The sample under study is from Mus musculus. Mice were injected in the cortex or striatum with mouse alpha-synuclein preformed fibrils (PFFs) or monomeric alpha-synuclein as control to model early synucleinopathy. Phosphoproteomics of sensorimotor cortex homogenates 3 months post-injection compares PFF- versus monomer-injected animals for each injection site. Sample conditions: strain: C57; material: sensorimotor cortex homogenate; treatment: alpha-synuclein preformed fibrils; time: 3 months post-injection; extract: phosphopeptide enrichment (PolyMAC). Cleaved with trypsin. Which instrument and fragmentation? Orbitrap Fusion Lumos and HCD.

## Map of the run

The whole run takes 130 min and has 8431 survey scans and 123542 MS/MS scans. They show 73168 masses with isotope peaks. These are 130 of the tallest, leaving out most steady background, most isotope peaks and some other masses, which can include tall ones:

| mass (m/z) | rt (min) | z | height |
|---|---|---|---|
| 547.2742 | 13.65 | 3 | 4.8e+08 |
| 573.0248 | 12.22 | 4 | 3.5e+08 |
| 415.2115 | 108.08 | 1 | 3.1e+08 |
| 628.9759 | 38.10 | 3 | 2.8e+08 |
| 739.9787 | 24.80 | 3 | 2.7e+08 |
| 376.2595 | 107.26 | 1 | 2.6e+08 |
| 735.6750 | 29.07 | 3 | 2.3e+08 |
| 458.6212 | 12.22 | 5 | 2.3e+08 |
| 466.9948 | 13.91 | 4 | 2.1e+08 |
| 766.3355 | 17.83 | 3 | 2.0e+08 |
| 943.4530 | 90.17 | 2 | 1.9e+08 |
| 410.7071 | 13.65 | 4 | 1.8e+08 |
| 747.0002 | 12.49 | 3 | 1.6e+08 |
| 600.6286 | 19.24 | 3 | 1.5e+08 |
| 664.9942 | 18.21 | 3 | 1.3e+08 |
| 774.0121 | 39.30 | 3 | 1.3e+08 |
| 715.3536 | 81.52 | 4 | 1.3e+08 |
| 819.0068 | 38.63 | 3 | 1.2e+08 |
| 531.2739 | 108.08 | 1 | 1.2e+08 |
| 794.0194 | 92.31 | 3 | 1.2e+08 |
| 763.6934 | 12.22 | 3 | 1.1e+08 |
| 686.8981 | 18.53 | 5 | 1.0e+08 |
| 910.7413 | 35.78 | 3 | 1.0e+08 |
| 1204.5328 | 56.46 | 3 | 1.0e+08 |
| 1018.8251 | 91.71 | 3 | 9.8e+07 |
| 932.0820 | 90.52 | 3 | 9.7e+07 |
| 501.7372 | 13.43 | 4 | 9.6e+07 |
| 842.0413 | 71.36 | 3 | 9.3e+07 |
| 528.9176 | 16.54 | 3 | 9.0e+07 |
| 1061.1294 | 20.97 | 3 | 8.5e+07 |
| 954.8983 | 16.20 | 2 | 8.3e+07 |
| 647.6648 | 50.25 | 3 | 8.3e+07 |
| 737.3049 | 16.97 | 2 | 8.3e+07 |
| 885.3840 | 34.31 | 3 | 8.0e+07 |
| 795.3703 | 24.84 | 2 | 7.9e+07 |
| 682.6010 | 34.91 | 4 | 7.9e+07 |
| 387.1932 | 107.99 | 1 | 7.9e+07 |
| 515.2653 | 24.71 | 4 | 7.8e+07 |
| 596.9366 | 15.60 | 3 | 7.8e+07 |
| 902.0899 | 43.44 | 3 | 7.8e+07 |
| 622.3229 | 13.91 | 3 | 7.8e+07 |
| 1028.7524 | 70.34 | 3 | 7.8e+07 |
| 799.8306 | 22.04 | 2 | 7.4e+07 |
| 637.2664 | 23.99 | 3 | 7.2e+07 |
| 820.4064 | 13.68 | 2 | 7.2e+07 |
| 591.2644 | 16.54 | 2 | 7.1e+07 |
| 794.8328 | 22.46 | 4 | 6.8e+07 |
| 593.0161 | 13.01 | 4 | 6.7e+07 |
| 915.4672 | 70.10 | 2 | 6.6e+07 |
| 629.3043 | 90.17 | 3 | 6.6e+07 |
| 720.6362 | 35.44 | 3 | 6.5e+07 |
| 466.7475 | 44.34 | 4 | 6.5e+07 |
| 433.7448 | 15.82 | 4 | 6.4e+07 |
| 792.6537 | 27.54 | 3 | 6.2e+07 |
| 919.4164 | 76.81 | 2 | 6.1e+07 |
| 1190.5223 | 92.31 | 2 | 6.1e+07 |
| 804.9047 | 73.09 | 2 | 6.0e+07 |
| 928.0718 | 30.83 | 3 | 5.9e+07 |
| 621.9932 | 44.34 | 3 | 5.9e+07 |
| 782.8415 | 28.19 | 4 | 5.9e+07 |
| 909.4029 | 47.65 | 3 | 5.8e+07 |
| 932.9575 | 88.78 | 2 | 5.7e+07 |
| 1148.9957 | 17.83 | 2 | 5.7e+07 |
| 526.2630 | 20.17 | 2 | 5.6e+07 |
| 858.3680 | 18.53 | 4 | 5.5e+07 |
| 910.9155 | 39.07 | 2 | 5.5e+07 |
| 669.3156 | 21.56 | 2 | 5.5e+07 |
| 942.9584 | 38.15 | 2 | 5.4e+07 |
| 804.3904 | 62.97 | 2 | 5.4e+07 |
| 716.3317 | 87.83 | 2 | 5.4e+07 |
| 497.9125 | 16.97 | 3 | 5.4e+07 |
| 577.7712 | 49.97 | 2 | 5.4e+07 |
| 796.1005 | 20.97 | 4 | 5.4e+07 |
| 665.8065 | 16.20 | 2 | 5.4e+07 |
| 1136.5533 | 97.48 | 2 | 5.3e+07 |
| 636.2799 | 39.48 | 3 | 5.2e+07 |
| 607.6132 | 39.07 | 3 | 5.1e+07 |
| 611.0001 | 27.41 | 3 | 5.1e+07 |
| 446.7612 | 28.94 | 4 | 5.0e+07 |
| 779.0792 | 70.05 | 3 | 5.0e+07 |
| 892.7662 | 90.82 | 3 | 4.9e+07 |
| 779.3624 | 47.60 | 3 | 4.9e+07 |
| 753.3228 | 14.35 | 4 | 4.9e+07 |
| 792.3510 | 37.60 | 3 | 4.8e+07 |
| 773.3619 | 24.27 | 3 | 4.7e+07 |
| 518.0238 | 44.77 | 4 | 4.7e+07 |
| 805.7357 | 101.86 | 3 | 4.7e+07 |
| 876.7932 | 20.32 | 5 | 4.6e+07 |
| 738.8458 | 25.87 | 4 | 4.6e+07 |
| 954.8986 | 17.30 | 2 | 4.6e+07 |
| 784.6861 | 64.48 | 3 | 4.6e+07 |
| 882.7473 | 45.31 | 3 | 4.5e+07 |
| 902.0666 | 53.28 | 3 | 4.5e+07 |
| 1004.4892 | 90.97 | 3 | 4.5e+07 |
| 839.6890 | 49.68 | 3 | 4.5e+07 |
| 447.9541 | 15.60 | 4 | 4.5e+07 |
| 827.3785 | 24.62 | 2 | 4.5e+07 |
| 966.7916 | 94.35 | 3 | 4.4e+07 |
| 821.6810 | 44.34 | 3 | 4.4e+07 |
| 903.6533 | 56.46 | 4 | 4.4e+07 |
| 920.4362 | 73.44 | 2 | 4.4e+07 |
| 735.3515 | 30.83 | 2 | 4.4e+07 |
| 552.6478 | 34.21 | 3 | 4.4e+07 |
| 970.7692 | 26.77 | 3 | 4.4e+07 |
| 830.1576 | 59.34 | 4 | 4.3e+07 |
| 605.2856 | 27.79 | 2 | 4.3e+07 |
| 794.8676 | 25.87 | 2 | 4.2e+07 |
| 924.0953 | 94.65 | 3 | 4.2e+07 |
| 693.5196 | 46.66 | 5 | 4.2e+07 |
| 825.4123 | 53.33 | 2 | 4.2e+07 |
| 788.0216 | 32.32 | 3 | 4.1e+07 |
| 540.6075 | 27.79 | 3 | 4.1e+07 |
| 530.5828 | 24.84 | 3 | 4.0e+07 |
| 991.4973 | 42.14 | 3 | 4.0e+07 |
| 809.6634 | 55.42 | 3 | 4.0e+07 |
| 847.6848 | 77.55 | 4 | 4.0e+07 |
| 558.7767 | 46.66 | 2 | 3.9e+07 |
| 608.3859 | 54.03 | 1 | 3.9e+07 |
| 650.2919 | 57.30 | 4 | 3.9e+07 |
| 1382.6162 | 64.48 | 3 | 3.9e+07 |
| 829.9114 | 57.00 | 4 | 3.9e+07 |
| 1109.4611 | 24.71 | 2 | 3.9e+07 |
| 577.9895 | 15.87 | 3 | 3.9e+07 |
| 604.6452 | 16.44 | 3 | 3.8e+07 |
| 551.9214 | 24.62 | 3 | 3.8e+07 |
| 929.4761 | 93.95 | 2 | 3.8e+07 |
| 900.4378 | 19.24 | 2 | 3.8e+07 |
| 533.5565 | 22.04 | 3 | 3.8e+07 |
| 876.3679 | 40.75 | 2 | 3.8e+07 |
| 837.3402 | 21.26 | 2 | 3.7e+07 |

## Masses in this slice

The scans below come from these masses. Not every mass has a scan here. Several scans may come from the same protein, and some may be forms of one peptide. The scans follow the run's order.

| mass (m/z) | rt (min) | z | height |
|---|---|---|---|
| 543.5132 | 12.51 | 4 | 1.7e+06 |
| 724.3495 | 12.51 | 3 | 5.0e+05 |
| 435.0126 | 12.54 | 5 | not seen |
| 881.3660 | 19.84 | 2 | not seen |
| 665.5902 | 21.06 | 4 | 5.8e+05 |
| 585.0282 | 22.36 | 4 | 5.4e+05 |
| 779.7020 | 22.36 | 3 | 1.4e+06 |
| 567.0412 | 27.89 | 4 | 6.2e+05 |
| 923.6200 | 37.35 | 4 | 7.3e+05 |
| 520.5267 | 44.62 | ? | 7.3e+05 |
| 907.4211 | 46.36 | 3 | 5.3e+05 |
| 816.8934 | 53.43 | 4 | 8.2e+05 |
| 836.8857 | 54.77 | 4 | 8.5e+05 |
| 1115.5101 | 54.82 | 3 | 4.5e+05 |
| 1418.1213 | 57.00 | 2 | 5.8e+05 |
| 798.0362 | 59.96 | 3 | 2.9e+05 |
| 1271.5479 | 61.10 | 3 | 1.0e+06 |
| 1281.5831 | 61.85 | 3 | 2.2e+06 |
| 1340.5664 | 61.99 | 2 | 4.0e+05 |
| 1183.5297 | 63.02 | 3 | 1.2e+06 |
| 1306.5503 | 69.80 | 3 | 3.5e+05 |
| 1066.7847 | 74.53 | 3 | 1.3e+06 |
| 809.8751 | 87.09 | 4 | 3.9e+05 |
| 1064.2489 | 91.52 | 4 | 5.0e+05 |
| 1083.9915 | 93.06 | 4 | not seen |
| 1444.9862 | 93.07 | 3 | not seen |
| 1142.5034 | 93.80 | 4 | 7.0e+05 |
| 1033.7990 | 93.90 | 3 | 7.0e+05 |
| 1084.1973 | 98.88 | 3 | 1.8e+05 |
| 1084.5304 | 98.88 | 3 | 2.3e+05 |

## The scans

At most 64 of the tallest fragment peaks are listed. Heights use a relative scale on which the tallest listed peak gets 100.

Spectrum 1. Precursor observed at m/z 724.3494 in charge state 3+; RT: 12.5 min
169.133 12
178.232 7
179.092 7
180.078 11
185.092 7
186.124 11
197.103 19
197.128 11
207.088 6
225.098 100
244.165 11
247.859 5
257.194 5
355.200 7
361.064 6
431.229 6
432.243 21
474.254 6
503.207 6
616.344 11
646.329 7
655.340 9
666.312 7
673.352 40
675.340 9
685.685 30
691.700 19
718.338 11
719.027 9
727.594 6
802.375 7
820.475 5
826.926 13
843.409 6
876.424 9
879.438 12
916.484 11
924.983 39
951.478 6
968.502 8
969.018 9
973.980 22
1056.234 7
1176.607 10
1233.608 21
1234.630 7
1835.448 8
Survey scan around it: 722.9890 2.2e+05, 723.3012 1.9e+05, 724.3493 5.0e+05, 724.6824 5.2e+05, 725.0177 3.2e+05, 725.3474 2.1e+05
ID: HSPVFSGKPEKHS(+79.97)PGSPSTK - strong
Explained peaks: int(PV-CO) at 169.13, int(SP) at 185.09, int(GK) at 186.12, a2 at 197.10, int(PV) at 197.13, b2-H2O at 207.09, b2 at 225.10, int(KPE) at 355.20, int(SPVF) at 431.23, y4 at 432.24, int(PVFSGK) at 616.34, y7-H2O at 655.34, y12^2 at 666.31, y7 at 673.35, p-H3PO4^3 at 691.70, p-H2O^3 at 718.34, y15^2 at 802.38, y16-H3PO4^2 at 826.93, y9-H3PO4 at 879.44, y18-H3PO4^2 at 924.98, y19-H3PO4^2 at 968.50, y18^2 at 973.98, b11-H2O at 1176.61, y12-H3PO4 at 1233.61

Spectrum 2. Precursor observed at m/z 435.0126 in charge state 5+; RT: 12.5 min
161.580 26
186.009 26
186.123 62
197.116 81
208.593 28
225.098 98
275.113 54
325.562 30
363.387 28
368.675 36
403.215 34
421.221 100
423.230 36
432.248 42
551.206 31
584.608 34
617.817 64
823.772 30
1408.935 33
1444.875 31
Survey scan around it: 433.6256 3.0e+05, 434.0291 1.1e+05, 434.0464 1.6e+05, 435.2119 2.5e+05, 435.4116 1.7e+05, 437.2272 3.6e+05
ID: HSPVFSGKPEKHSPGS(+79.97)PSTK - very weak or HSPVFSGKPEKHS(+79.97)PGSPSTK - very weak
These differ only in where the modification sits.
Explained peaks (best match): b3^2 at 161.58, b2 at 225.10, b4-H2O at 403.22, b4 at 421.22, y4 at 432.25

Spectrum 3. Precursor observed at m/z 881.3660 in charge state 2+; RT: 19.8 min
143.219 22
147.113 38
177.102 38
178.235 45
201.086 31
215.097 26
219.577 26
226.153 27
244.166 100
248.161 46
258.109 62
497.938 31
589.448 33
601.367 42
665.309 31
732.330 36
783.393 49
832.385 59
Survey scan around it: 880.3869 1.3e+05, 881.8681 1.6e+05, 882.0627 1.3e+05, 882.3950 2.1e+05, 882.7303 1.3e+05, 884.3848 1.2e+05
ID: AEGFESES(+79.97)EDGATKPK - weak or AEGFES(+79.97)ESEDGATKPK - very weak
These differ only in where the modification sits.
Explained peaks (best match): y1 at 147.11, b2 at 201.09, y2-H2O at 226.15, y2 at 244.17, b3 at 258.11, y6 at 601.37, y14-H3PO4^2 at 732.33, p-H3PO4^2 at 832.39

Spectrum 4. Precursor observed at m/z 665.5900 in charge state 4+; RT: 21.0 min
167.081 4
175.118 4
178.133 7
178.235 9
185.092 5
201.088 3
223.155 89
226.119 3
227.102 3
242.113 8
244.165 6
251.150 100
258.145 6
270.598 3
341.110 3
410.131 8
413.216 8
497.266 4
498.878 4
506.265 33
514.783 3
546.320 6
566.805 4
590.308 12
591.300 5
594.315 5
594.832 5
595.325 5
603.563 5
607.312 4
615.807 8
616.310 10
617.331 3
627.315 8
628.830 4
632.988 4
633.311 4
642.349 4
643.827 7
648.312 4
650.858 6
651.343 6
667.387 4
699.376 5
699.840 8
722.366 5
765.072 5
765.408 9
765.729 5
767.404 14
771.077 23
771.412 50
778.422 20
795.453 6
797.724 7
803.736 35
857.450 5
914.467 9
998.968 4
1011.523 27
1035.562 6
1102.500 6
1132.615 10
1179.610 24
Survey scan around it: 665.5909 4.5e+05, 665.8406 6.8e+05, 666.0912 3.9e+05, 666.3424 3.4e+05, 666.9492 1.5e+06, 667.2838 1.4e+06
ID: HLPGSPSIRT(+79.97)PEKPAPGSATGKHEK - very weak or HLPGS(+79.97)PSIRTPEKPAPGSATGKHEK - very weak or HLPGSPS(+79.97)IRTPEKPAPGSATGKHEK - very weak
These differ only in where the modification sits.
Explained peaks (best match): int(SP-H2O) at 167.08, int(SP) at 185.09, a2 at 223.16, int(APG) at 226.12, int(PE) at 227.10, int(PGS) at 242.11, b2 at 251.15, y2-H2O at 258.15, y3 at 413.22, y10^2 at 506.27, b10-H3PO4^2 at 514.78, y12^2 at 590.31, y6 at 699.38, y15^2 at 767.40, b8-H2O at 771.41, y23^3 at 803.74, y8 at 857.45, y9 at 914.47, y10 at 1011.52, y20-H3PO4^2 at 1035.56, y12 at 1179.61

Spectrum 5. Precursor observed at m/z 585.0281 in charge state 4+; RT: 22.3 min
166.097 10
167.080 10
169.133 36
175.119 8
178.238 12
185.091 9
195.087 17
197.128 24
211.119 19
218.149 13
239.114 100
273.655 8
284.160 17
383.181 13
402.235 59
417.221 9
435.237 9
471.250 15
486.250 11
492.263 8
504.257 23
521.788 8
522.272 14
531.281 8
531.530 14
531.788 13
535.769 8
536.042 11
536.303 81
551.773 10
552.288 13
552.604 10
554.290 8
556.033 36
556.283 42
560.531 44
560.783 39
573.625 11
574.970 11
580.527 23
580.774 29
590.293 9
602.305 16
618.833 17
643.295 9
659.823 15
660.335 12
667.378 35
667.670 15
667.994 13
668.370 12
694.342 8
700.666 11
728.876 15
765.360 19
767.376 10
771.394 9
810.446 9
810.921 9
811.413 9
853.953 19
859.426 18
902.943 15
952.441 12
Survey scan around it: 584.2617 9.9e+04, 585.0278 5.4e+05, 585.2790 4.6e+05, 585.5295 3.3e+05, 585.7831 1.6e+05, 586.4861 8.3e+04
ID: HTPVSPSSKNEKLS(+79.97)PVS(+79.97)PSAK - strong
Explained peaks: int(SP-H2O) at 167.08, int(PV-CO) at 169.13, int(SP) at 185.09, int(PV) at 197.13, a2 at 211.12, y2 at 218.15, b2 at 239.11, int(PVS) at 284.16, y7^2 at 383.18, y4 at 402.24, b4-H2O at 417.22, b4 at 435.24, y5-H3PO4 at 471.25, b5-H2O at 504.26, b5 at 522.27, p-H3PO4^4 at 560.53, p-H3PO4^4 isotope at 560.78, p-H2O^4 at 580.53, p-NH3^4 at 580.77, b16^3 at 590.29, y12-H3PO4^2 at 659.82, y7-H3PO4 at 667.38, y18^3 at 667.99, y7 at 765.36, y14-H3PO4^2 at 767.38, y16-H3PO4^2 at 859.43, y17-H3PO4^2 at 902.94

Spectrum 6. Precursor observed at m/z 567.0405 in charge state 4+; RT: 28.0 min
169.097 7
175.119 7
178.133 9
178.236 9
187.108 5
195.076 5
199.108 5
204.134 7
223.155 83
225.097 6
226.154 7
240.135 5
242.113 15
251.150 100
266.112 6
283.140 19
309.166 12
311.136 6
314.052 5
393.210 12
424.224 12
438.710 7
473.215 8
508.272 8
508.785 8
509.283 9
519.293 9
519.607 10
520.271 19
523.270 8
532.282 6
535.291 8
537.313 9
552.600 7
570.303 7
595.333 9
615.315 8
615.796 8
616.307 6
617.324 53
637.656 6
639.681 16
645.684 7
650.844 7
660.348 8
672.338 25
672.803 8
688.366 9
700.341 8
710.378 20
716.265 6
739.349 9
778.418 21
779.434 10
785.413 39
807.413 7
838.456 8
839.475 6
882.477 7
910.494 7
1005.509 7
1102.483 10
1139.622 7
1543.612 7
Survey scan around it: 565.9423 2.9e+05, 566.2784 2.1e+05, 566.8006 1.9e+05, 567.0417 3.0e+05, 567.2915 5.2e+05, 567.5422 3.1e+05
ID: HLPGS(+79.97)PSIRTPEKPAPGSATGK - weak or HLPGSPSIRT(+79.97)PEKPAPGSATGK - very weak or HLPGSPS(+79.97)IRTPEKPAPGSATGK - very weak
These differ only in where the modification sits.
Explained peaks (best match): int(PA) at 169.10, y2-NH3 at 187.11, int(TP) at 199.11, y2 at 204.13, a2 at 223.16, int(KP) at 226.15, int(PGS) at 242.11, b2 at 251.15, y7^2 at 309.17, y9^2 at 393.21, y6 at 520.27, y12^2 at 570.30, y7 at 617.32, y20^3 at 672.34, y8 at 688.37, y9 at 785.41, y17-H2O^2 at 838.46, y19-H3PO4^2 at 910.49

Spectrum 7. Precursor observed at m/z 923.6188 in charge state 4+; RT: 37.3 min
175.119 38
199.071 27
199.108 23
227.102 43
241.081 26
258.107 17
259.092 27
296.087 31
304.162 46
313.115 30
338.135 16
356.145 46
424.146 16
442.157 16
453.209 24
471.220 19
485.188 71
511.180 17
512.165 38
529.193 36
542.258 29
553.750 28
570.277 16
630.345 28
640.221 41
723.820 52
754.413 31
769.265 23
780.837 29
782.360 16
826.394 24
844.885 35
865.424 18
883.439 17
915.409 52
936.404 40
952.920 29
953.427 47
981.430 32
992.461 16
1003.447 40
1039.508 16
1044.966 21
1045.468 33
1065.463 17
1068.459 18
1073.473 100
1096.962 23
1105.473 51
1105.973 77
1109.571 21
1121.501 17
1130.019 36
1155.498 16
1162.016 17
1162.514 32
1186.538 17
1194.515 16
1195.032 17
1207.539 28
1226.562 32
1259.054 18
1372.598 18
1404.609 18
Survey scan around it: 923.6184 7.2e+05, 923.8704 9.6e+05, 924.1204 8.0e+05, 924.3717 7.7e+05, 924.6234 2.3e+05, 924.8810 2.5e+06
ID: ES(+79.97)ESDQEPEEEIGM(+15.99)TSEKNPQDEQERMEER - weak or ESES(+79.97)DQEPEEEIGM(+15.99)TSEKNPQDEQERMEER - weak
These differ only in where the modification sits.
Explained peaks (best match): y1 at 175.12, b2-H3PO4 at 199.07, y2 at 304.16, int(EPE-H2O) at 338.14, int(EPE) at 356.15, int(EPEE) at 485.19, y8^2 at 553.75, y11^2 at 723.82, y12^2 at 780.84, y13^2 at 844.89, y23^3 at 936.40, y15^2 at 952.92, y15^2 isotope at 953.43, y16^2 at 1003.45, y17-NH3^2 at 1068.46, y18-CH4SO^2 at 1073.47, y18-NH3^2 at 1096.96, y18^2 at 1105.47, y18^2 isotope at 1105.97, y19-CH4SO^2 at 1130.02, y19^2 at 1162.02, y19^2 isotope at 1162.51

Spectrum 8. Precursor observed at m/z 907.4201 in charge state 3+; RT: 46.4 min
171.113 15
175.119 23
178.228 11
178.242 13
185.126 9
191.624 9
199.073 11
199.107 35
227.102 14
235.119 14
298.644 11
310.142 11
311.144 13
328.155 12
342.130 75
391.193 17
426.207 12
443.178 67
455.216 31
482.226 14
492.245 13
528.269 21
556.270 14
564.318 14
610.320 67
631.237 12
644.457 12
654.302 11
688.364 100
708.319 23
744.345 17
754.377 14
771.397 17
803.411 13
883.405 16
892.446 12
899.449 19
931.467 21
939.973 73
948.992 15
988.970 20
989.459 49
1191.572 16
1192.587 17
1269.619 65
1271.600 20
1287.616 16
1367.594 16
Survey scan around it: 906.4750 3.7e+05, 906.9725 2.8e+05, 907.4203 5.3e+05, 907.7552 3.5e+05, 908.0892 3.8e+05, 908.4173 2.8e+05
ID: TPEDISTPPEGTKPC(+57.02)LQT(+79.97)PVTSER - very strong
Explained peaks: a2 at 171.11, y1 at 175.12, b2 at 199.11, int(PE) at 227.10, b3-H2O at 310.14, b3 at 328.16, int(PED) at 342.13, y3 at 391.19, b4 at 443.18, int(PEDI) at 455.22, int(PPEGT) at 482.23, y4 at 492.25, a5 at 528.27, b5 at 556.27, int(PPEGTK) at 610.32, y6 at 688.36, b7 at 744.35, y7-H3PO4 at 771.40, y15-NH3^2 at 883.41, y8-H3PO4 at 899.45, y17-H3PO4^2 at 939.97, y17^2 at 988.97, y11-H3PO4 at 1269.62, y11 at 1367.59

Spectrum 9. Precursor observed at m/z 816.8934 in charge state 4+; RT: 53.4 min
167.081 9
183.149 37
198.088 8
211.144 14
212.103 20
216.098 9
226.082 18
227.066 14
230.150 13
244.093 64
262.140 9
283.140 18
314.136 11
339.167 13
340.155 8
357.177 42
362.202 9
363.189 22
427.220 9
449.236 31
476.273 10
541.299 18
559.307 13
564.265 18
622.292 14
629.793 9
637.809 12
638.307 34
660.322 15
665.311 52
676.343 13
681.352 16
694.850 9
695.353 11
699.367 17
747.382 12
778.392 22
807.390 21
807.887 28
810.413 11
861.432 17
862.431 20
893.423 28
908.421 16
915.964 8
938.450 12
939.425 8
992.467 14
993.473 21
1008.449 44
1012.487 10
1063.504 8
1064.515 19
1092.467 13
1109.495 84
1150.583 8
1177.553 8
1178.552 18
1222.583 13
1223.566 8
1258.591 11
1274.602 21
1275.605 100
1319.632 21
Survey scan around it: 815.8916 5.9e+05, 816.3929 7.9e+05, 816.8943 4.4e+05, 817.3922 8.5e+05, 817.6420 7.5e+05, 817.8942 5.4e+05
ID: ETTKVGT(+79.97)PTDIHSEKELPITNDITDSSQK - weak or ETTKVGTPT(+79.97)DIHSEKELPITNDITDSSQK - very weak or ET(+79.97)TKVGTPTDIHSEKELPITNDITDSSQK - very weak
These differ only in where the modification sits.
Explained peaks (best match): b3-H2O at 314.14, y3 at 362.20, int(PTDI) at 427.22, y4 at 449.24, b5-H2O at 541.30, b5 at 559.31, y5 at 564.27, y6 at 665.31, y18^3 at 681.35, b7-H3PO4 at 699.37, y7 at 778.39, y8 at 893.42, b16-H2O^2 at 908.42, b10-H3PO4 at 1012.49, b10-H2O at 1092.47, b21-H2O^2 at 1177.55, b11 at 1223.57
Looks chimeric with: QDLPNAMNAAEITDK/2 at m/z 815.89, with b2 at 244.09, y2 at 262.14, b3 at 357.18, y3 at 363.19, y4 at 476.27, y8 at 861.43, y9 at 992.47, y10 at 1063.50, y12 at 1274.60

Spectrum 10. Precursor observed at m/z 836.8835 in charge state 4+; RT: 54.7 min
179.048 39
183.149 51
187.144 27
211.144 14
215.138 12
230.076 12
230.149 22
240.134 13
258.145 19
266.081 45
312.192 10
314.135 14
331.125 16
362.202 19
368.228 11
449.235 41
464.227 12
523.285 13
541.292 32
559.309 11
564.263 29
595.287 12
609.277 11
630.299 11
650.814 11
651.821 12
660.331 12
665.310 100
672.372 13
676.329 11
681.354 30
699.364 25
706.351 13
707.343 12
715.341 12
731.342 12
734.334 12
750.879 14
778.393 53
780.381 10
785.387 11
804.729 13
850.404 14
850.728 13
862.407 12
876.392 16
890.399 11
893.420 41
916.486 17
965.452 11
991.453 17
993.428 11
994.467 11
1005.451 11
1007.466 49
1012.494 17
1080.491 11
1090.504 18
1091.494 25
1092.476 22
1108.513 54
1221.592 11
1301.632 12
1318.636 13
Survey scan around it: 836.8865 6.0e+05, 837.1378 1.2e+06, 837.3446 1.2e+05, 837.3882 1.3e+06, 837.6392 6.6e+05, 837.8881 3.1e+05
ID: ETTKVGT(+79.97)PTDIHS(+79.97)EKELPITNDITDSSQK - moderate or ETTKVGTPT(+79.97)DIHS(+79.97)EKELPITNDITDSSQK - very weak or ETTKVGT(+79.97)PT(+79.97)DIHSEKELPITNDITDSSQK - very weak
These differ only in where the modification sits.
Explained peaks (best match): int(LP-CO) at 183.15, int(IT-CO) at 187.14, int(LP) at 211.14, int(IT) at 215.14, int(ND) at 230.08, int(TK) at 230.15, y2-NH3 at 258.15, int(PIT) at 312.19, b3-H2O at 314.14, int(TND) at 331.13, y3 at 362.20, y4 at 449.24, b5-H2O at 541.29, b5 at 559.31, y5 at 564.26, y12-H2O^2 at 650.81, y6 at 665.31, b7-H3PO4 at 699.36, y7 at 778.39, b8-H2O at 876.39, y8 at 893.42, y9 at 1007.47, b10-H3PO4 at 1012.49, y10-H2O at 1090.50, y10-NH3 at 1091.49, y10 at 1108.51, y11 at 1221.59, y12-NH3 at 1301.63, y12 at 1318.64

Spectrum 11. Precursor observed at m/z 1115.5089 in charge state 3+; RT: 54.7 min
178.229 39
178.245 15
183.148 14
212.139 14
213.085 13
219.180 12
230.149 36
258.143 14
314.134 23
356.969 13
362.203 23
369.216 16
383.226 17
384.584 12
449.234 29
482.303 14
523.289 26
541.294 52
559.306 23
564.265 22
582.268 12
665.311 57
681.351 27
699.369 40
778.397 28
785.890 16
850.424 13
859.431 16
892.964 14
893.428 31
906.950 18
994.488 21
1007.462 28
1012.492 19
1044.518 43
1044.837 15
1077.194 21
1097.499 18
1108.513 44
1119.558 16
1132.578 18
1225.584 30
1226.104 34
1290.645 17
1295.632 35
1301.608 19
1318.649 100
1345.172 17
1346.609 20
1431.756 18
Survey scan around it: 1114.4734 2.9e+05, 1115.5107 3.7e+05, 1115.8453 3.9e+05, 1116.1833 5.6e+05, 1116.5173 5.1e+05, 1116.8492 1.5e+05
ID: ETTKVGT(+79.97)PTDIHS(+79.97)EKELPITNDITDSSQK - moderate or ETTKVGTPT(+79.97)DIHS(+79.97)EKELPITNDITDSSQK - very weak
These differ only in where the modification sits.
Explained peaks (best match): int(TK-H2O) at 212.14, b2-H2O at 213.09, int(TK) at 230.15, y2-NH3 at 258.14, b3-H2O at 314.13, y3 at 362.20, y4 at 449.23, b5-H2O at 541.29, b5 at 559.31, y5 at 564.27, y6 at 665.31, b7-H3PO4 at 699.37, y7 at 778.40, y8 at 893.43, y9 at 1007.46, b10-H3PO4 at 1012.49, y10 at 1108.51, y12-NH3 at 1301.61, y12 at 1318.65, y13 at 1431.76

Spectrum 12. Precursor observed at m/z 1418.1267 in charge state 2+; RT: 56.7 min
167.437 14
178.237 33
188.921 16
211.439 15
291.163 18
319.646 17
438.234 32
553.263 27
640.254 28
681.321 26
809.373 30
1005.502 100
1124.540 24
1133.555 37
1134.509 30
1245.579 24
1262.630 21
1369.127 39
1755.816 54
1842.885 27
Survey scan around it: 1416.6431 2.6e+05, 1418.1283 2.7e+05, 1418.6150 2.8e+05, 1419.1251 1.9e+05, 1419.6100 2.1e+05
ID: TEGDS(+79.97)PAAALSPQMHQEPVQQDFSGK - moderate or TEGDSPAAALS(+79.97)PQMHQEPVQQDFSGK - very weak
These differ only in where the modification sits.
Explained peaks (best match): y3 at 291.16, y4 at 438.23, y5 at 553.26, b7-H3PO4 at 640.25, y6 at 681.32, y7 at 809.37, y9 at 1005.50, y21-H2O^2 at 1124.54, y21^2 at 1133.56, y11-NH3 at 1245.58, p-H3PO4^2 at 1369.13, y15 at 1755.82

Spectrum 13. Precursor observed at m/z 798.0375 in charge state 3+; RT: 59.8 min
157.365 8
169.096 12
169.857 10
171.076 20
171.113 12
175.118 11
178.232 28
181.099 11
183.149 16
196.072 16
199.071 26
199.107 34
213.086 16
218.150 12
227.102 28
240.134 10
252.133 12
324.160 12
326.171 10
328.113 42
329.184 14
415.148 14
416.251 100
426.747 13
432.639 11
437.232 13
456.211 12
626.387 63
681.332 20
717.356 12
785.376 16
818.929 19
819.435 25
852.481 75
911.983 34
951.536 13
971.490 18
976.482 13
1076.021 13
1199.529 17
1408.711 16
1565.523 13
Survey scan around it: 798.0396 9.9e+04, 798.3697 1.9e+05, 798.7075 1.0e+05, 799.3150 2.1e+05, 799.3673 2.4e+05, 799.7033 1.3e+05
ID: GSS(+79.97)EESVDEDRGLVPEPLPTAK - weak or GS(+79.97)SEESVDEDRGLVPEPLPTAK - very weak
These differ only in where the modification sits.
Explained peaks (best match): y2 at 218.15, int(VPE) at 326.17, y4 at 416.25, y8^2 at 426.75, y6 at 626.39, y15^2 at 818.93, y15^2 isotope at 819.44, y8 at 852.48, y17^2 at 911.98

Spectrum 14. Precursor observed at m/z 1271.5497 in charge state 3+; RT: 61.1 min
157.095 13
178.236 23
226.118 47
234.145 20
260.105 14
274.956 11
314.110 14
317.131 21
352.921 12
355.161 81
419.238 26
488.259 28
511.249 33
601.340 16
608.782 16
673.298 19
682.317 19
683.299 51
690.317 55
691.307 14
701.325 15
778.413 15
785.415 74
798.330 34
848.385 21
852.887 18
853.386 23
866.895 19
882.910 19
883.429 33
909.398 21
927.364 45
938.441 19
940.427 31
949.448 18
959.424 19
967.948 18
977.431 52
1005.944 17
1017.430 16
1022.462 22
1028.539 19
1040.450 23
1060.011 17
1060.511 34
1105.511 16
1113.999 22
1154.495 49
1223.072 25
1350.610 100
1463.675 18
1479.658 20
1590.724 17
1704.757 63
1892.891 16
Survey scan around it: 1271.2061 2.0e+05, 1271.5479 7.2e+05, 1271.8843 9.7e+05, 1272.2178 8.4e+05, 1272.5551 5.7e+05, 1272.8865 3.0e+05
ID: RYVS(+79.97)SDGTEKEEVTMQGMPQEPVNIEDGDNYSK - moderate or RYVSS(+79.97)DGTEKEEVTMQGMPQEPVNIEDGDNYSK - very weak
These differ only in where the modification sits.
Explained peaks (best match): int(PQ) at 226.12, y2 at 234.15, int(MQ) at 260.11, int(PQE) at 355.16, b3 at 419.24, b4-H3PO4 at 488.26, y4 at 511.25, b12-H3PO4^2 at 682.32, y6 at 683.30, b6-H3PO4 at 690.32, y7 at 798.33, b8-H3PO4 at 848.39, y15^2 at 852.89, y15^2 isotope at 853.39, y16-H2O^2 at 909.40, y8 at 927.36, b17-H3PO4^2 at 940.43, b9-H3PO4 at 977.43, b18-H3PO4^2 at 1005.94, y9 at 1040.45, b10-H3PO4 at 1105.51, y10 at 1154.50, y12 at 1350.61, y13 at 1479.66, y15 at 1704.76

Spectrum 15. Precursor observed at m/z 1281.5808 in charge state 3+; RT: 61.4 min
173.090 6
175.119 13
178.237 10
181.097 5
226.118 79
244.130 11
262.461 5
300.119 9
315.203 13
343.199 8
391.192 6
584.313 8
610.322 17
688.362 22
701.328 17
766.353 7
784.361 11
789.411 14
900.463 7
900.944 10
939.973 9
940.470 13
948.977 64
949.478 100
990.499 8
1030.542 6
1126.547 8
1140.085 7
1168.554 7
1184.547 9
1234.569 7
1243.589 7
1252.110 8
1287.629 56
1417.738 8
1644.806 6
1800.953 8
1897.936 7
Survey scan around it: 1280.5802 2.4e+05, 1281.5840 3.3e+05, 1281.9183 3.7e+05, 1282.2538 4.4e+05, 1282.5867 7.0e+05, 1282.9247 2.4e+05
ID: ATAVPDSLC(+57.02)KT(+79.97)PEDIST(+79.97)PPEGTKPC(+57.02)LQTPVTSER - weak or ATAVPDS(+79.97)LC(+57.02)KTPEDIST(+79.97)PPEGTKPC(+57.02)LQTPVTSER - very weak or ATAVPDSLC(+57.02)KTPEDIS(+79.97)T(+79.97)PPEGTKPC(+57.02)LQTPVTSER - very weak or ATAVPDSLC(+57.02)KT(+79.97)PEDIS(+79.97)TPPEGTKPC(+57.02)LQTPVTSER - very weak
These differ only in where the modification sits.
Explained peaks (best match): b2 at 173.09, y1 at 175.12, b3-H2O at 226.12, b3 at 244.13, int(PDS) at 300.12, a4 at 315.20, b4 at 343.20, y3 at 391.19, int(PPEGTK) at 610.32, y6 at 688.36, int(PDSLC(+57.02)K) at 701.33, y7 at 789.41, y16^2 at 900.46, y17-H2O^2 at 939.97, y17-NH3^2 at 940.47, y17^2 at 948.98, y17^2 isotope at 949.48, y18-H3PO4^2 at 990.50, y9 at 1030.54, b11-H3PO4 at 1126.55, y11 at 1287.63

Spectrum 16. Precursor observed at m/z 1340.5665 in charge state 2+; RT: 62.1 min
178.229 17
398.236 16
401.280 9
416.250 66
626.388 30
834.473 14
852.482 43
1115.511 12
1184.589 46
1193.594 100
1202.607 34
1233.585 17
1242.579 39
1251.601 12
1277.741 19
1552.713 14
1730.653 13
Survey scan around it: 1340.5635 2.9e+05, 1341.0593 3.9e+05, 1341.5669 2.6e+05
ID: KGS(+79.97)S(+79.97)EES(+79.97)VDEDRGLVPEPLPTAK - weak
Explained peaks: y4-H2O at 398.24, y4 at 416.25, y6 at 626.39, y8-H2O at 834.47, y8 at 852.48, y20-H3PO4^2 at 1115.51, y12 at 1277.74, b15-H3PO4 at 1730.65

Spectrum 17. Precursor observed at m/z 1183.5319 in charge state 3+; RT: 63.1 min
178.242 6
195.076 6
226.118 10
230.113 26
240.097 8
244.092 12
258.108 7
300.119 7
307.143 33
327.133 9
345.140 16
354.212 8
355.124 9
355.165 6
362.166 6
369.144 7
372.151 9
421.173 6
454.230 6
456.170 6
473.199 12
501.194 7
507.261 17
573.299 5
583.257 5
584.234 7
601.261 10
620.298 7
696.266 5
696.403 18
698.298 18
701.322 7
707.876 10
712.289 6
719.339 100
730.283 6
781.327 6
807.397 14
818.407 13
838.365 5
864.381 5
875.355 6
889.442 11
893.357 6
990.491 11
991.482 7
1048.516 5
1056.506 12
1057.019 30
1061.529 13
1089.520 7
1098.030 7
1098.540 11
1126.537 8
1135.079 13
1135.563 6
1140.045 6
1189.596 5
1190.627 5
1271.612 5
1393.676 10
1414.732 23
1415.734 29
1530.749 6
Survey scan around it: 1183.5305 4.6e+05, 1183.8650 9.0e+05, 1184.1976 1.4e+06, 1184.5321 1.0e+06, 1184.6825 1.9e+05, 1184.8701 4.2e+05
ID: TQDQQEYYVTT(+79.97)PGAEVEDPQKATAVPDSLC(+57.02)K - strong or TQDQQEYY(+79.97)VTTPGAEVEDPQKATAVPDSLC(+57.02)K - very weak
These differ only in where the modification sits.
Explained peaks (best match): int(PQ) at 226.12, b2 at 230.11, int(QE-H2O) at 240.10, int(QD) at 244.09, int(QE) at 258.11, int(PDS) at 300.12, y2 at 307.14, b3-H2O at 327.13, b3 at 345.14, int(PQK) at 354.21, int(QDQ) at 372.15, int(QEY) at 421.17, int(PGAEV) at 454.23, b4-NH3 at 456.17, b4 at 473.20, int(DQQE) at 501.19, y4 at 507.26, b5-NH3 at 584.23, b5 at 601.26, y6-H2O at 701.32, y13^2 at 707.88, b6-H2O at 712.29, y6 at 719.34, y7 at 818.41, b7-H2O at 875.36, y8 at 889.44, b7 at 893.36, y9 at 990.49, y10 at 1061.53, y21-H3PO4^2 at 1098.03, y21-H3PO4^2 isotope at 1098.54, y13 at 1414.73, y13 isotope at 1415.73

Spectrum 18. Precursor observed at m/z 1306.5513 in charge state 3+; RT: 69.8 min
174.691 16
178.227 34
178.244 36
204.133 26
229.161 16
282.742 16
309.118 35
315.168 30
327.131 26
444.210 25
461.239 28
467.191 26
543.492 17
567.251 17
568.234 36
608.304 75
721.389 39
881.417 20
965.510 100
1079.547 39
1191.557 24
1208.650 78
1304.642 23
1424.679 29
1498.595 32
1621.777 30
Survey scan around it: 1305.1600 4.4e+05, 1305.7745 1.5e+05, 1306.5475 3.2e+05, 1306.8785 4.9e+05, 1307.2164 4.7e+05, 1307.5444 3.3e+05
ID: unidentified

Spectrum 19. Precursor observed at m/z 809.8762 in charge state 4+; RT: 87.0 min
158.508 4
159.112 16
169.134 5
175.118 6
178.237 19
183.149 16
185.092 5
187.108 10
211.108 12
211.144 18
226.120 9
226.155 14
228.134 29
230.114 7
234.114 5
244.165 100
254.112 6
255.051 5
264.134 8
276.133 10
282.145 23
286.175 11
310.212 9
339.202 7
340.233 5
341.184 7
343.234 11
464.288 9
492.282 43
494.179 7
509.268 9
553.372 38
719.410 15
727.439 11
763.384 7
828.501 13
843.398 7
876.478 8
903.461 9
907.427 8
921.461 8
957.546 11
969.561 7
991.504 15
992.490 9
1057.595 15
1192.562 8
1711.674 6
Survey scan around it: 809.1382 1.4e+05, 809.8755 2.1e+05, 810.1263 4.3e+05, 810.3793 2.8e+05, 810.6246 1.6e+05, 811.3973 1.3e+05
ID: VQPPSPLPSSIDSNS(+79.97)S(+79.97)PEEATQFQPIVPK - very weak or VQPPSPLPSS(+79.97)IDSNSS(+79.97)PEEATQFQPIVPK - very weak or VQPPSPLPSSIDS(+79.97)NSS(+79.97)PEEATQFQPIVPK - very weak or VQPPSPLPS(+79.97)SIDSNSS(+79.97)PEEATQFQPIVPK - very weak
These differ only in where the modification sits.
Explained peaks (best match): b2-NH3 at 211.11, y2-H2O at 226.16, b2 at 228.13, y2 at 244.17, int(PPS-H2O) at 264.13, int(PPS) at 282.15, int(PIV) at 310.21, int(QPI) at 339.20, y3 at 343.23, int(PPSPL) at 492.28, b5 at 509.27, y5 at 553.37, b7 at 719.41, y7 at 828.50, y9 at 1057.60

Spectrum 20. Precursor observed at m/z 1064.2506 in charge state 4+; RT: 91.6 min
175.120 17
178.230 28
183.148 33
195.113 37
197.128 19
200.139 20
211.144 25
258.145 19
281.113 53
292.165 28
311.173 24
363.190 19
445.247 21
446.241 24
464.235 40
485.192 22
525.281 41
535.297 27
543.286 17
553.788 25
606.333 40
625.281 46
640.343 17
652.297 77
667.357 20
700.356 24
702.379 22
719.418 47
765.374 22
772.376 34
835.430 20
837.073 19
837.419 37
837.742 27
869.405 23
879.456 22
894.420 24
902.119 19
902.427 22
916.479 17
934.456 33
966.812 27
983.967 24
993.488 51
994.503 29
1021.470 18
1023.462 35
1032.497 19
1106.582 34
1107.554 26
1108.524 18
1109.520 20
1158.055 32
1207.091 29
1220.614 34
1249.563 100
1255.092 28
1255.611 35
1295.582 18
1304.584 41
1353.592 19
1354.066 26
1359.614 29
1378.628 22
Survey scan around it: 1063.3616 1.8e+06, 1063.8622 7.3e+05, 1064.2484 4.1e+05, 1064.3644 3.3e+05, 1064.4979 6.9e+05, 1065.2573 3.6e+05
ID: GLVHQAIC(+57.02)NLNITLPIYAKES(+79.97)ESDQEPEEEIGMTSEK at M+1 - very weak or GLVHQAIC(+57.02)NLNITLPIYAKESES(+79.97)DQEPEEEIGMTSEK at M+1 - very weak or GLVHQAIC(+57.02)NLNIT(+79.97)LPIYAKESESDQEPEEEIGMTSEK at M+1 - very weak or GLVHQAIC(+57.02)NLNITLPIY(+79.97)AKESESDQEPEEEIGMTSEK at M+1 - very weak
These differ only in where the modification sits.
Explained peaks (best match): int(LP-CO) at 183.15, int(AK) at 200.14, int(LP) at 211.14, y2-H2O at 258.15, y3 at 363.19, y4 at 464.24, b5 at 535.30, b10^2 at 553.79, b6 at 606.33, y11^2 at 625.28, y6 at 652.30, b12^2 at 667.36, int(PIYAKE) at 702.38, b7 at 719.42, y7 at 765.37, b8 at 879.46, y8 at 894.42, b9 at 993.49, y35^4 at 1021.47, y9 at 1023.46, b10 at 1106.58, b11 at 1220.61, y11 at 1249.56, y23-H3PO4^2 at 1304.58, y23^2 at 1353.59

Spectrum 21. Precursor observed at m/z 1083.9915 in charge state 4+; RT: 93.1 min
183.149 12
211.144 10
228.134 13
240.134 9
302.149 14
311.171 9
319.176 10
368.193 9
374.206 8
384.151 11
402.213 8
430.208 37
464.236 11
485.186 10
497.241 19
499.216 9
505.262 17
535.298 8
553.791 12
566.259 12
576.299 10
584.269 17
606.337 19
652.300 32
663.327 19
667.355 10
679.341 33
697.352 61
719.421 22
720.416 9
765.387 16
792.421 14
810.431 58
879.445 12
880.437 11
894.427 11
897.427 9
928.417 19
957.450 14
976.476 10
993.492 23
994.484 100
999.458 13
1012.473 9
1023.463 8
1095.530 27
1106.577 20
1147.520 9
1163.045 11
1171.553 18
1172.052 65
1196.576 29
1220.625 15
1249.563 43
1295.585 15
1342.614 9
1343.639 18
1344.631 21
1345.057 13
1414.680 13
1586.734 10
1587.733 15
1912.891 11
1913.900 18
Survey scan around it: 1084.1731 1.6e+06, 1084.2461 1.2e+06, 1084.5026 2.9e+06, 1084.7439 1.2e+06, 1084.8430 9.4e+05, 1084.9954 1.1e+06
ID: GLVHQAIC(+57.02)NLNIT(+79.97)LPIYAKES(+79.97)ESDQEPEEEIGMTSEK - very weak or GLVHQAIC(+57.02)NLNIT(+79.97)LPIYAKESES(+79.97)DQEPEEEIGMTSEK - very weak or GLVHQAIC(+57.02)NLNIT(+79.97)LPIY(+79.97)AKESESDQEPEEEIGMTSEK - very weak or GLVHQAIC(+57.02)NLNITLPIYAKES(+79.97)ES(+79.97)DQEPEEEIGMTSEK - very weak
These differ only in where the modification sits.
Explained peaks (best match): int(PIY) at 374.21, y4 at 464.24, int(EPEE) at 485.19, b5 at 535.30, b10^2 at 553.79, b6 at 606.34, y6 at 652.30, b12^2 at 667.36, b7 at 719.42, y7 at 765.39, b8 at 879.45, y8 at 894.43, b9-NH3 at 976.48, b9 at 993.49, y9 at 1023.46, b10 at 1106.58, b11 at 1220.63, y11 at 1249.56, y23-NH3^2 at 1345.06

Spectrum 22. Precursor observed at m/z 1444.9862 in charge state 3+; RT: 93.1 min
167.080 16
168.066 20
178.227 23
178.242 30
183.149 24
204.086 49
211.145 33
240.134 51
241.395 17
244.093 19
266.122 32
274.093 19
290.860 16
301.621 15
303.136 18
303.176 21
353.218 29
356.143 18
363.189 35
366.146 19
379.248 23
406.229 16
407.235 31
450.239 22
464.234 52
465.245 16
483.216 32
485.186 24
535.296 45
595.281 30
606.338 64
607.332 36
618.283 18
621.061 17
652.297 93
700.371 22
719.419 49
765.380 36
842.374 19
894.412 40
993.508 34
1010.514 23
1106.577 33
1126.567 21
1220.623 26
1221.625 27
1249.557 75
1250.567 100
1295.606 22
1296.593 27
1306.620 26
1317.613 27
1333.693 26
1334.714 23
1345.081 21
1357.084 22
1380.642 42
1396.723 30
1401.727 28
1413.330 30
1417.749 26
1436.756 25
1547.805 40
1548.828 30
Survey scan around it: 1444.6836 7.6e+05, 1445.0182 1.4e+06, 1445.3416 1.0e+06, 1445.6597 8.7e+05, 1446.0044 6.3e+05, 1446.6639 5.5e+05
ID: GLVHQAIC(+57.02)NLNIT(+79.97)LPIYAKESES(+79.97)DQEPEEEIGMTSEK - very weak or GLVHQAIC(+57.02)NLNIT(+79.97)LPIYAKES(+79.97)ESDQEPEEEIGMTSEK - very weak or GLVHQAIC(+57.02)NLNIT(+79.97)LPIY(+79.97)AKESESDQEPEEEIGMTSEK - very weak
These differ only in where the modification sits.
Explained peaks (best match): int(EPE) at 356.14, y3 at 363.19, b4 at 407.24, y4 at 464.23, int(EPEE) at 485.19, b5 at 535.30, y5 at 595.28, b6 at 606.34, y6 at 652.30, b7 at 719.42, y7 at 765.38, y8 at 894.41, b9 at 993.51, b10 at 1106.58, b11 at 1220.62, b11 isotope at 1221.63, y11 at 1249.56, y11 isotope at 1250.57, b12 at 1333.69, y23-NH3^2 at 1345.08

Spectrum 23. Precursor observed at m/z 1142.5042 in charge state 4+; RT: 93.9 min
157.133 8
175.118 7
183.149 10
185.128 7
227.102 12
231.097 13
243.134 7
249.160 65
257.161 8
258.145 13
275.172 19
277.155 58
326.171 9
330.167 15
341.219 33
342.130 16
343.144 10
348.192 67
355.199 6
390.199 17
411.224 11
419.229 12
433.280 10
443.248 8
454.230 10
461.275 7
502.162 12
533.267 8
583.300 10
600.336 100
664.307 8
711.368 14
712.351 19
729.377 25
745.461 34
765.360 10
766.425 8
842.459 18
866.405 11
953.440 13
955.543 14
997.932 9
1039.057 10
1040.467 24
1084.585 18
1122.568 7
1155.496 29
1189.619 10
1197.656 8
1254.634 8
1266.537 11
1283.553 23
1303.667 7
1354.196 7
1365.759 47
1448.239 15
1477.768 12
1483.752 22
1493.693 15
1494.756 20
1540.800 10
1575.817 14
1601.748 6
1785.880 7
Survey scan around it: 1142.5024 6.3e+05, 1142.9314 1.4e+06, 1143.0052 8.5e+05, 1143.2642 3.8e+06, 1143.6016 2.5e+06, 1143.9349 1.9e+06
ID: EIAS(+79.97)PSS(+79.97)PVKVEVTITDQALESMPEDC(+57.02)PIQDSSTTMQTER - weak or EIAS(+79.97)PS(+79.97)SPVKVEVTITDQALESMPEDC(+57.02)PIQDSSTTMQTER - very weak or EIASPS(+79.97)S(+79.97)PVKVEVTITDQALESMPEDC(+57.02)PIQDSSTTMQTER - very weak or EIAS(+79.97)PSSPVKVEVT(+79.97)ITDQALESMPEDC(+57.02)PIQDSSTTMQTER - very weak
These differ only in where the modification sits.
Explained peaks (best match): y1 at 175.12, b2 at 243.13, y4 at 533.27, y5 at 664.31, y6 at 765.36, y7 at 866.41, y8 at 953.44, y17^2 at 997.93, y9 at 1040.47, y10 at 1155.50, y11-NH3 at 1266.54, y11 at 1283.55, y13 at 1493.69
Looks chimeric with: YIAIASTTVETAEPEKEVEPALELLEPIDQK/3 at m/z 1142.93, with y2 at 275.17, b2 at 277.16, b3 at 348.19, y3 at 390.20, b4 at 461.28, y5 at 600.34, y6 at 729.38, y7 at 842.46, y8 at 955.54, y9 at 1084.59, y12 at 1365.76

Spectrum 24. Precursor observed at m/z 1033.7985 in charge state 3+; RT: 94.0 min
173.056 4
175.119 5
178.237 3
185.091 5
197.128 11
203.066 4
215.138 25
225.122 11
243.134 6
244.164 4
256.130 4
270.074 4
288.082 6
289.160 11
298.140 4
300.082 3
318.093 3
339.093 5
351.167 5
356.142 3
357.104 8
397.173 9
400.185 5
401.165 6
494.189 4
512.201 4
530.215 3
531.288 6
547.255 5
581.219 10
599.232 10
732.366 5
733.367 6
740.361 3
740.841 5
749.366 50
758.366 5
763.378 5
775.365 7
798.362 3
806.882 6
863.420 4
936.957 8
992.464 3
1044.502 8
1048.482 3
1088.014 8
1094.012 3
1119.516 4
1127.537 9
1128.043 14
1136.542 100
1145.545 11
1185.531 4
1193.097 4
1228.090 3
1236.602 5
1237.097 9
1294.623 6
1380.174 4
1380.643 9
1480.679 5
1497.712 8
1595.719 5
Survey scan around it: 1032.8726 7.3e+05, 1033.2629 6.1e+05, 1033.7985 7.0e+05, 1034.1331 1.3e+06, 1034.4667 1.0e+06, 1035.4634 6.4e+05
ID: ELGDDSLPSSQFLDGMNYLRYS(+79.97)LEGGR - very strong
Explained peaks: int(GD) at 173.06, y1 at 175.12, int(PS) at 185.09, int(DS) at 203.07, a2 at 215.14, b2-H2O at 225.12, b2 at 243.13, int(GDD) at 288.08, y3 at 289.16, int(DDS-H2O) at 300.08, int(DDS) at 318.09, b4-H2O at 397.17, int(PSSQ) at 400.19, int(LGDD) at 401.17, b5-H2O at 512.20, b5 at 530.22, y5 at 531.29, b6-H2O at 599.23, y13-H3PO4^2 at 749.37, y7-H3PO4 at 763.38, y13^2 at 798.36, y14-H3PO4^2 at 806.88, y15-H3PO4^2 at 863.42, y16-H3PO4^2 at 936.96, y18-H3PO4^2 at 1044.50, y19-H3PO4^2 at 1088.01, y20-H3PO4^2 at 1136.54, y20^2 at 1185.53, y21-H3PO4^2 at 1193.10, y22-H3PO4^2 at 1236.60, y22-H3PO4^2 isotope at 1237.10, y13-H3PO4 at 1497.71, y13 at 1595.72

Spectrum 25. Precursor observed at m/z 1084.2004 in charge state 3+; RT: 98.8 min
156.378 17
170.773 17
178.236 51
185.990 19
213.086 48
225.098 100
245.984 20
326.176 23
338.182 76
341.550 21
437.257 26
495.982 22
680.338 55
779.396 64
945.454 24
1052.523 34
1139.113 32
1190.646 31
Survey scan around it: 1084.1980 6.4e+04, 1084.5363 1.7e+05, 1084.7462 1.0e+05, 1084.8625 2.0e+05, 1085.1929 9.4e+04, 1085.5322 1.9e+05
ID: SHLVNEVPVLAS(+79.97)PDLLS(+79.97)EVSEMKQDLIK - weak or SHLVNEVPVLAS(+79.97)PDLLSEVS(+79.97)EMKQDLIK - very weak
These differ only in where the modification sits.
Explained peaks (best match): int(PD) at 213.09, b2 at 225.10, b3 at 338.18, b4 at 437.26, b6 at 680.34, b7 at 779.40, y10 at 1190.65

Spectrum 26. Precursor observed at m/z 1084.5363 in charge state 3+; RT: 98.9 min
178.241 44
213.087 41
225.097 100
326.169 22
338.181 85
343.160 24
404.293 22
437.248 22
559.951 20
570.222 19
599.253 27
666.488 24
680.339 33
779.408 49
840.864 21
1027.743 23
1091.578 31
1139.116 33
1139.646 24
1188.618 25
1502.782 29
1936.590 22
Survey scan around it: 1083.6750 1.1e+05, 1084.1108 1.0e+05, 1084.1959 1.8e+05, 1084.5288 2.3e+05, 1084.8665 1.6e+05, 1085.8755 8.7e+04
ID: SHLVNEVPVLAS(+79.97)PDLLS(+79.97)EVSEMKQDLIK at M+1 - weak
Explained peaks: int(PD) at 213.09, b2 at 225.10, int(EVP) at 326.17, b3 at 338.18, int(VNE) at 343.16, b4 at 437.25, b6 at 680.34, b7 at 779.41, y9 at 1091.58

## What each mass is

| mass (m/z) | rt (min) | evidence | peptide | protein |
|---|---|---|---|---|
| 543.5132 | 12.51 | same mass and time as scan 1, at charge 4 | HSPVFSGKPEKHS(+79.97)PGSPSTK | Ank2 |
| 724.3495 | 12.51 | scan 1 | HSPVFSGKPEKHS(+79.97)PGSPSTK | Ank2 |
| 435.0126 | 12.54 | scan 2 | HSPVFSGKPEKHSPGS(+79.97)PSTK (only a guess) | Ank2, if the peptide is right |
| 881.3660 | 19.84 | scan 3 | AEGFESES(+79.97)EDGATKPK (site uncertain) | Ank2 |
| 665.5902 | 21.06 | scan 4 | HLPGSPSIRT(+79.97)PEKPAPGSATGKHEK (site uncertain) | Ank2 |
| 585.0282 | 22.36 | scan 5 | HTPVSPSSKNEKLS(+79.97)PVS(+79.97)PSAK | Ank2 |
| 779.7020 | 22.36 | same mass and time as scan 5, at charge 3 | HTPVSPSSKNEKLS(+79.97)PVS(+79.97)PSAK | Ank2 |
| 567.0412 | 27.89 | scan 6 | HLPGS(+79.97)PSIRTPEKPAPGSATGK (site uncertain) | Ank2 |
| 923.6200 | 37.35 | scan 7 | ES(+79.97)ESDQEPEEEIGM(+15.99)TSEKNPQDEQERMEER (site uncertain) | a variant or close relative of Ank2 |
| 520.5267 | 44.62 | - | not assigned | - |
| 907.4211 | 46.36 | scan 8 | TPEDISTPPEGTKPC(+57.02)LQT(+79.97)PVTSER | Ank2 |
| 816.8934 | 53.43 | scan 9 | ETTKVGT(+79.97)PTDIHSEKELPITNDITDSSQK (uncertain) | Ank2, if the peptide is right |
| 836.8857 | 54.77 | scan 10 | ETTKVGT(+79.97)PTDIHS(+79.97)EKELPITNDITDSSQK (uncertain) | Ank2, if the peptide is right |
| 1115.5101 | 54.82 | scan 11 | ETTKVGT(+79.97)PTDIHS(+79.97)EKELPITNDITDSSQK (uncertain) | Ank2, if the peptide is right |
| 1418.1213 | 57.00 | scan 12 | TEGDS(+79.97)PAAALSPQMHQEPVQQDFSGK (site uncertain) | Ank2 |
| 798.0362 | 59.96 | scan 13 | GSS(+79.97)EESVDEDRGLVPEPLPTAK (site uncertain) | Ank2 |
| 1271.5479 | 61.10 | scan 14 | RYVS(+79.97)SDGTEKEEVTMQGMPQEPVNIEDGDNYSK (site uncertain) | Ank2 |
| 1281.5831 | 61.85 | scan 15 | ATAVPDSLC(+57.02)KT(+79.97)PEDIST(+79.97)PPEGTKPC(+57.02)LQTPVTSER (only a guess) | Ank2, if the peptide is right |
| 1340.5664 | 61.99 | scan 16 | KGS(+79.97)S(+79.97)EES(+79.97)VDEDRGLVPEPLPTAK (uncertain) | Ank2, if the peptide is right |
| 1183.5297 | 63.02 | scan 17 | TQDQQEYYVTT(+79.97)PGAEVEDPQKATAVPDSLC(+57.02)K (site uncertain) | Ank2 |
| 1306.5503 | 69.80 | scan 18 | not assigned | - |
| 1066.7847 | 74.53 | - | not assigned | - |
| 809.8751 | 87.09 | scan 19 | VQPPSPLPSSIDSNS(+79.97)S(+79.97)PEEATQFQPIVPK (only a guess) | Ank2, if the peptide is right |
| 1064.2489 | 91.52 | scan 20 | GLVHQAIC(+57.02)NLNITLPIYAKES(+79.97)ESDQEPEEEIGMTSEK at M+1 (site uncertain) | Ank2 |
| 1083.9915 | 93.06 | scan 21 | GLVHQAIC(+57.02)NLNIT(+79.97)LPIYAKES(+79.97)ESDQEPEEEIGMTSEK (only a guess) | Ank2, if the peptide is right |
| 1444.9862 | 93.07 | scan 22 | GLVHQAIC(+57.02)NLNIT(+79.97)LPIYAKESES(+79.97)DQEPEEEIGMTSEK (only a guess) | Ank2, if the peptide is right |
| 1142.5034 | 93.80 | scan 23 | EIAS(+79.97)PSS(+79.97)PVKVEVTITDQALESMPEDC(+57.02)PIQDSSTTMQTER (only a guess) | Ank2, if the peptide is right |
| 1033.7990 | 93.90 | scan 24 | ELGDDSLPSSQFLDGMNYLRYS(+79.97)LEGGR | Ank2 |
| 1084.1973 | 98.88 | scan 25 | SHLVNEVPVLAS(+79.97)PDLLS(+79.97)EVSEMKQDLIK (uncertain) | Ank2, if the peptide is right |
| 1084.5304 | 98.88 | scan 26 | SHLVNEVPVLAS(+79.97)PDLLS(+79.97)EVSEMKQDLIK at M+1 (uncertain) | Ank2, if the peptide is right |

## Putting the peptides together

- Scans 1, 3, 4, 5, 6, 7, 8, 12, 13, 14, 17, 20 and 24: 13 peptides of Ankyrin-2 (Ank2, Q8C8R3) or of its close relatives. Scans 2, 9, 10, 11, 15, 16, 19, 21, 22, 23, 25 and 26 may belong here too.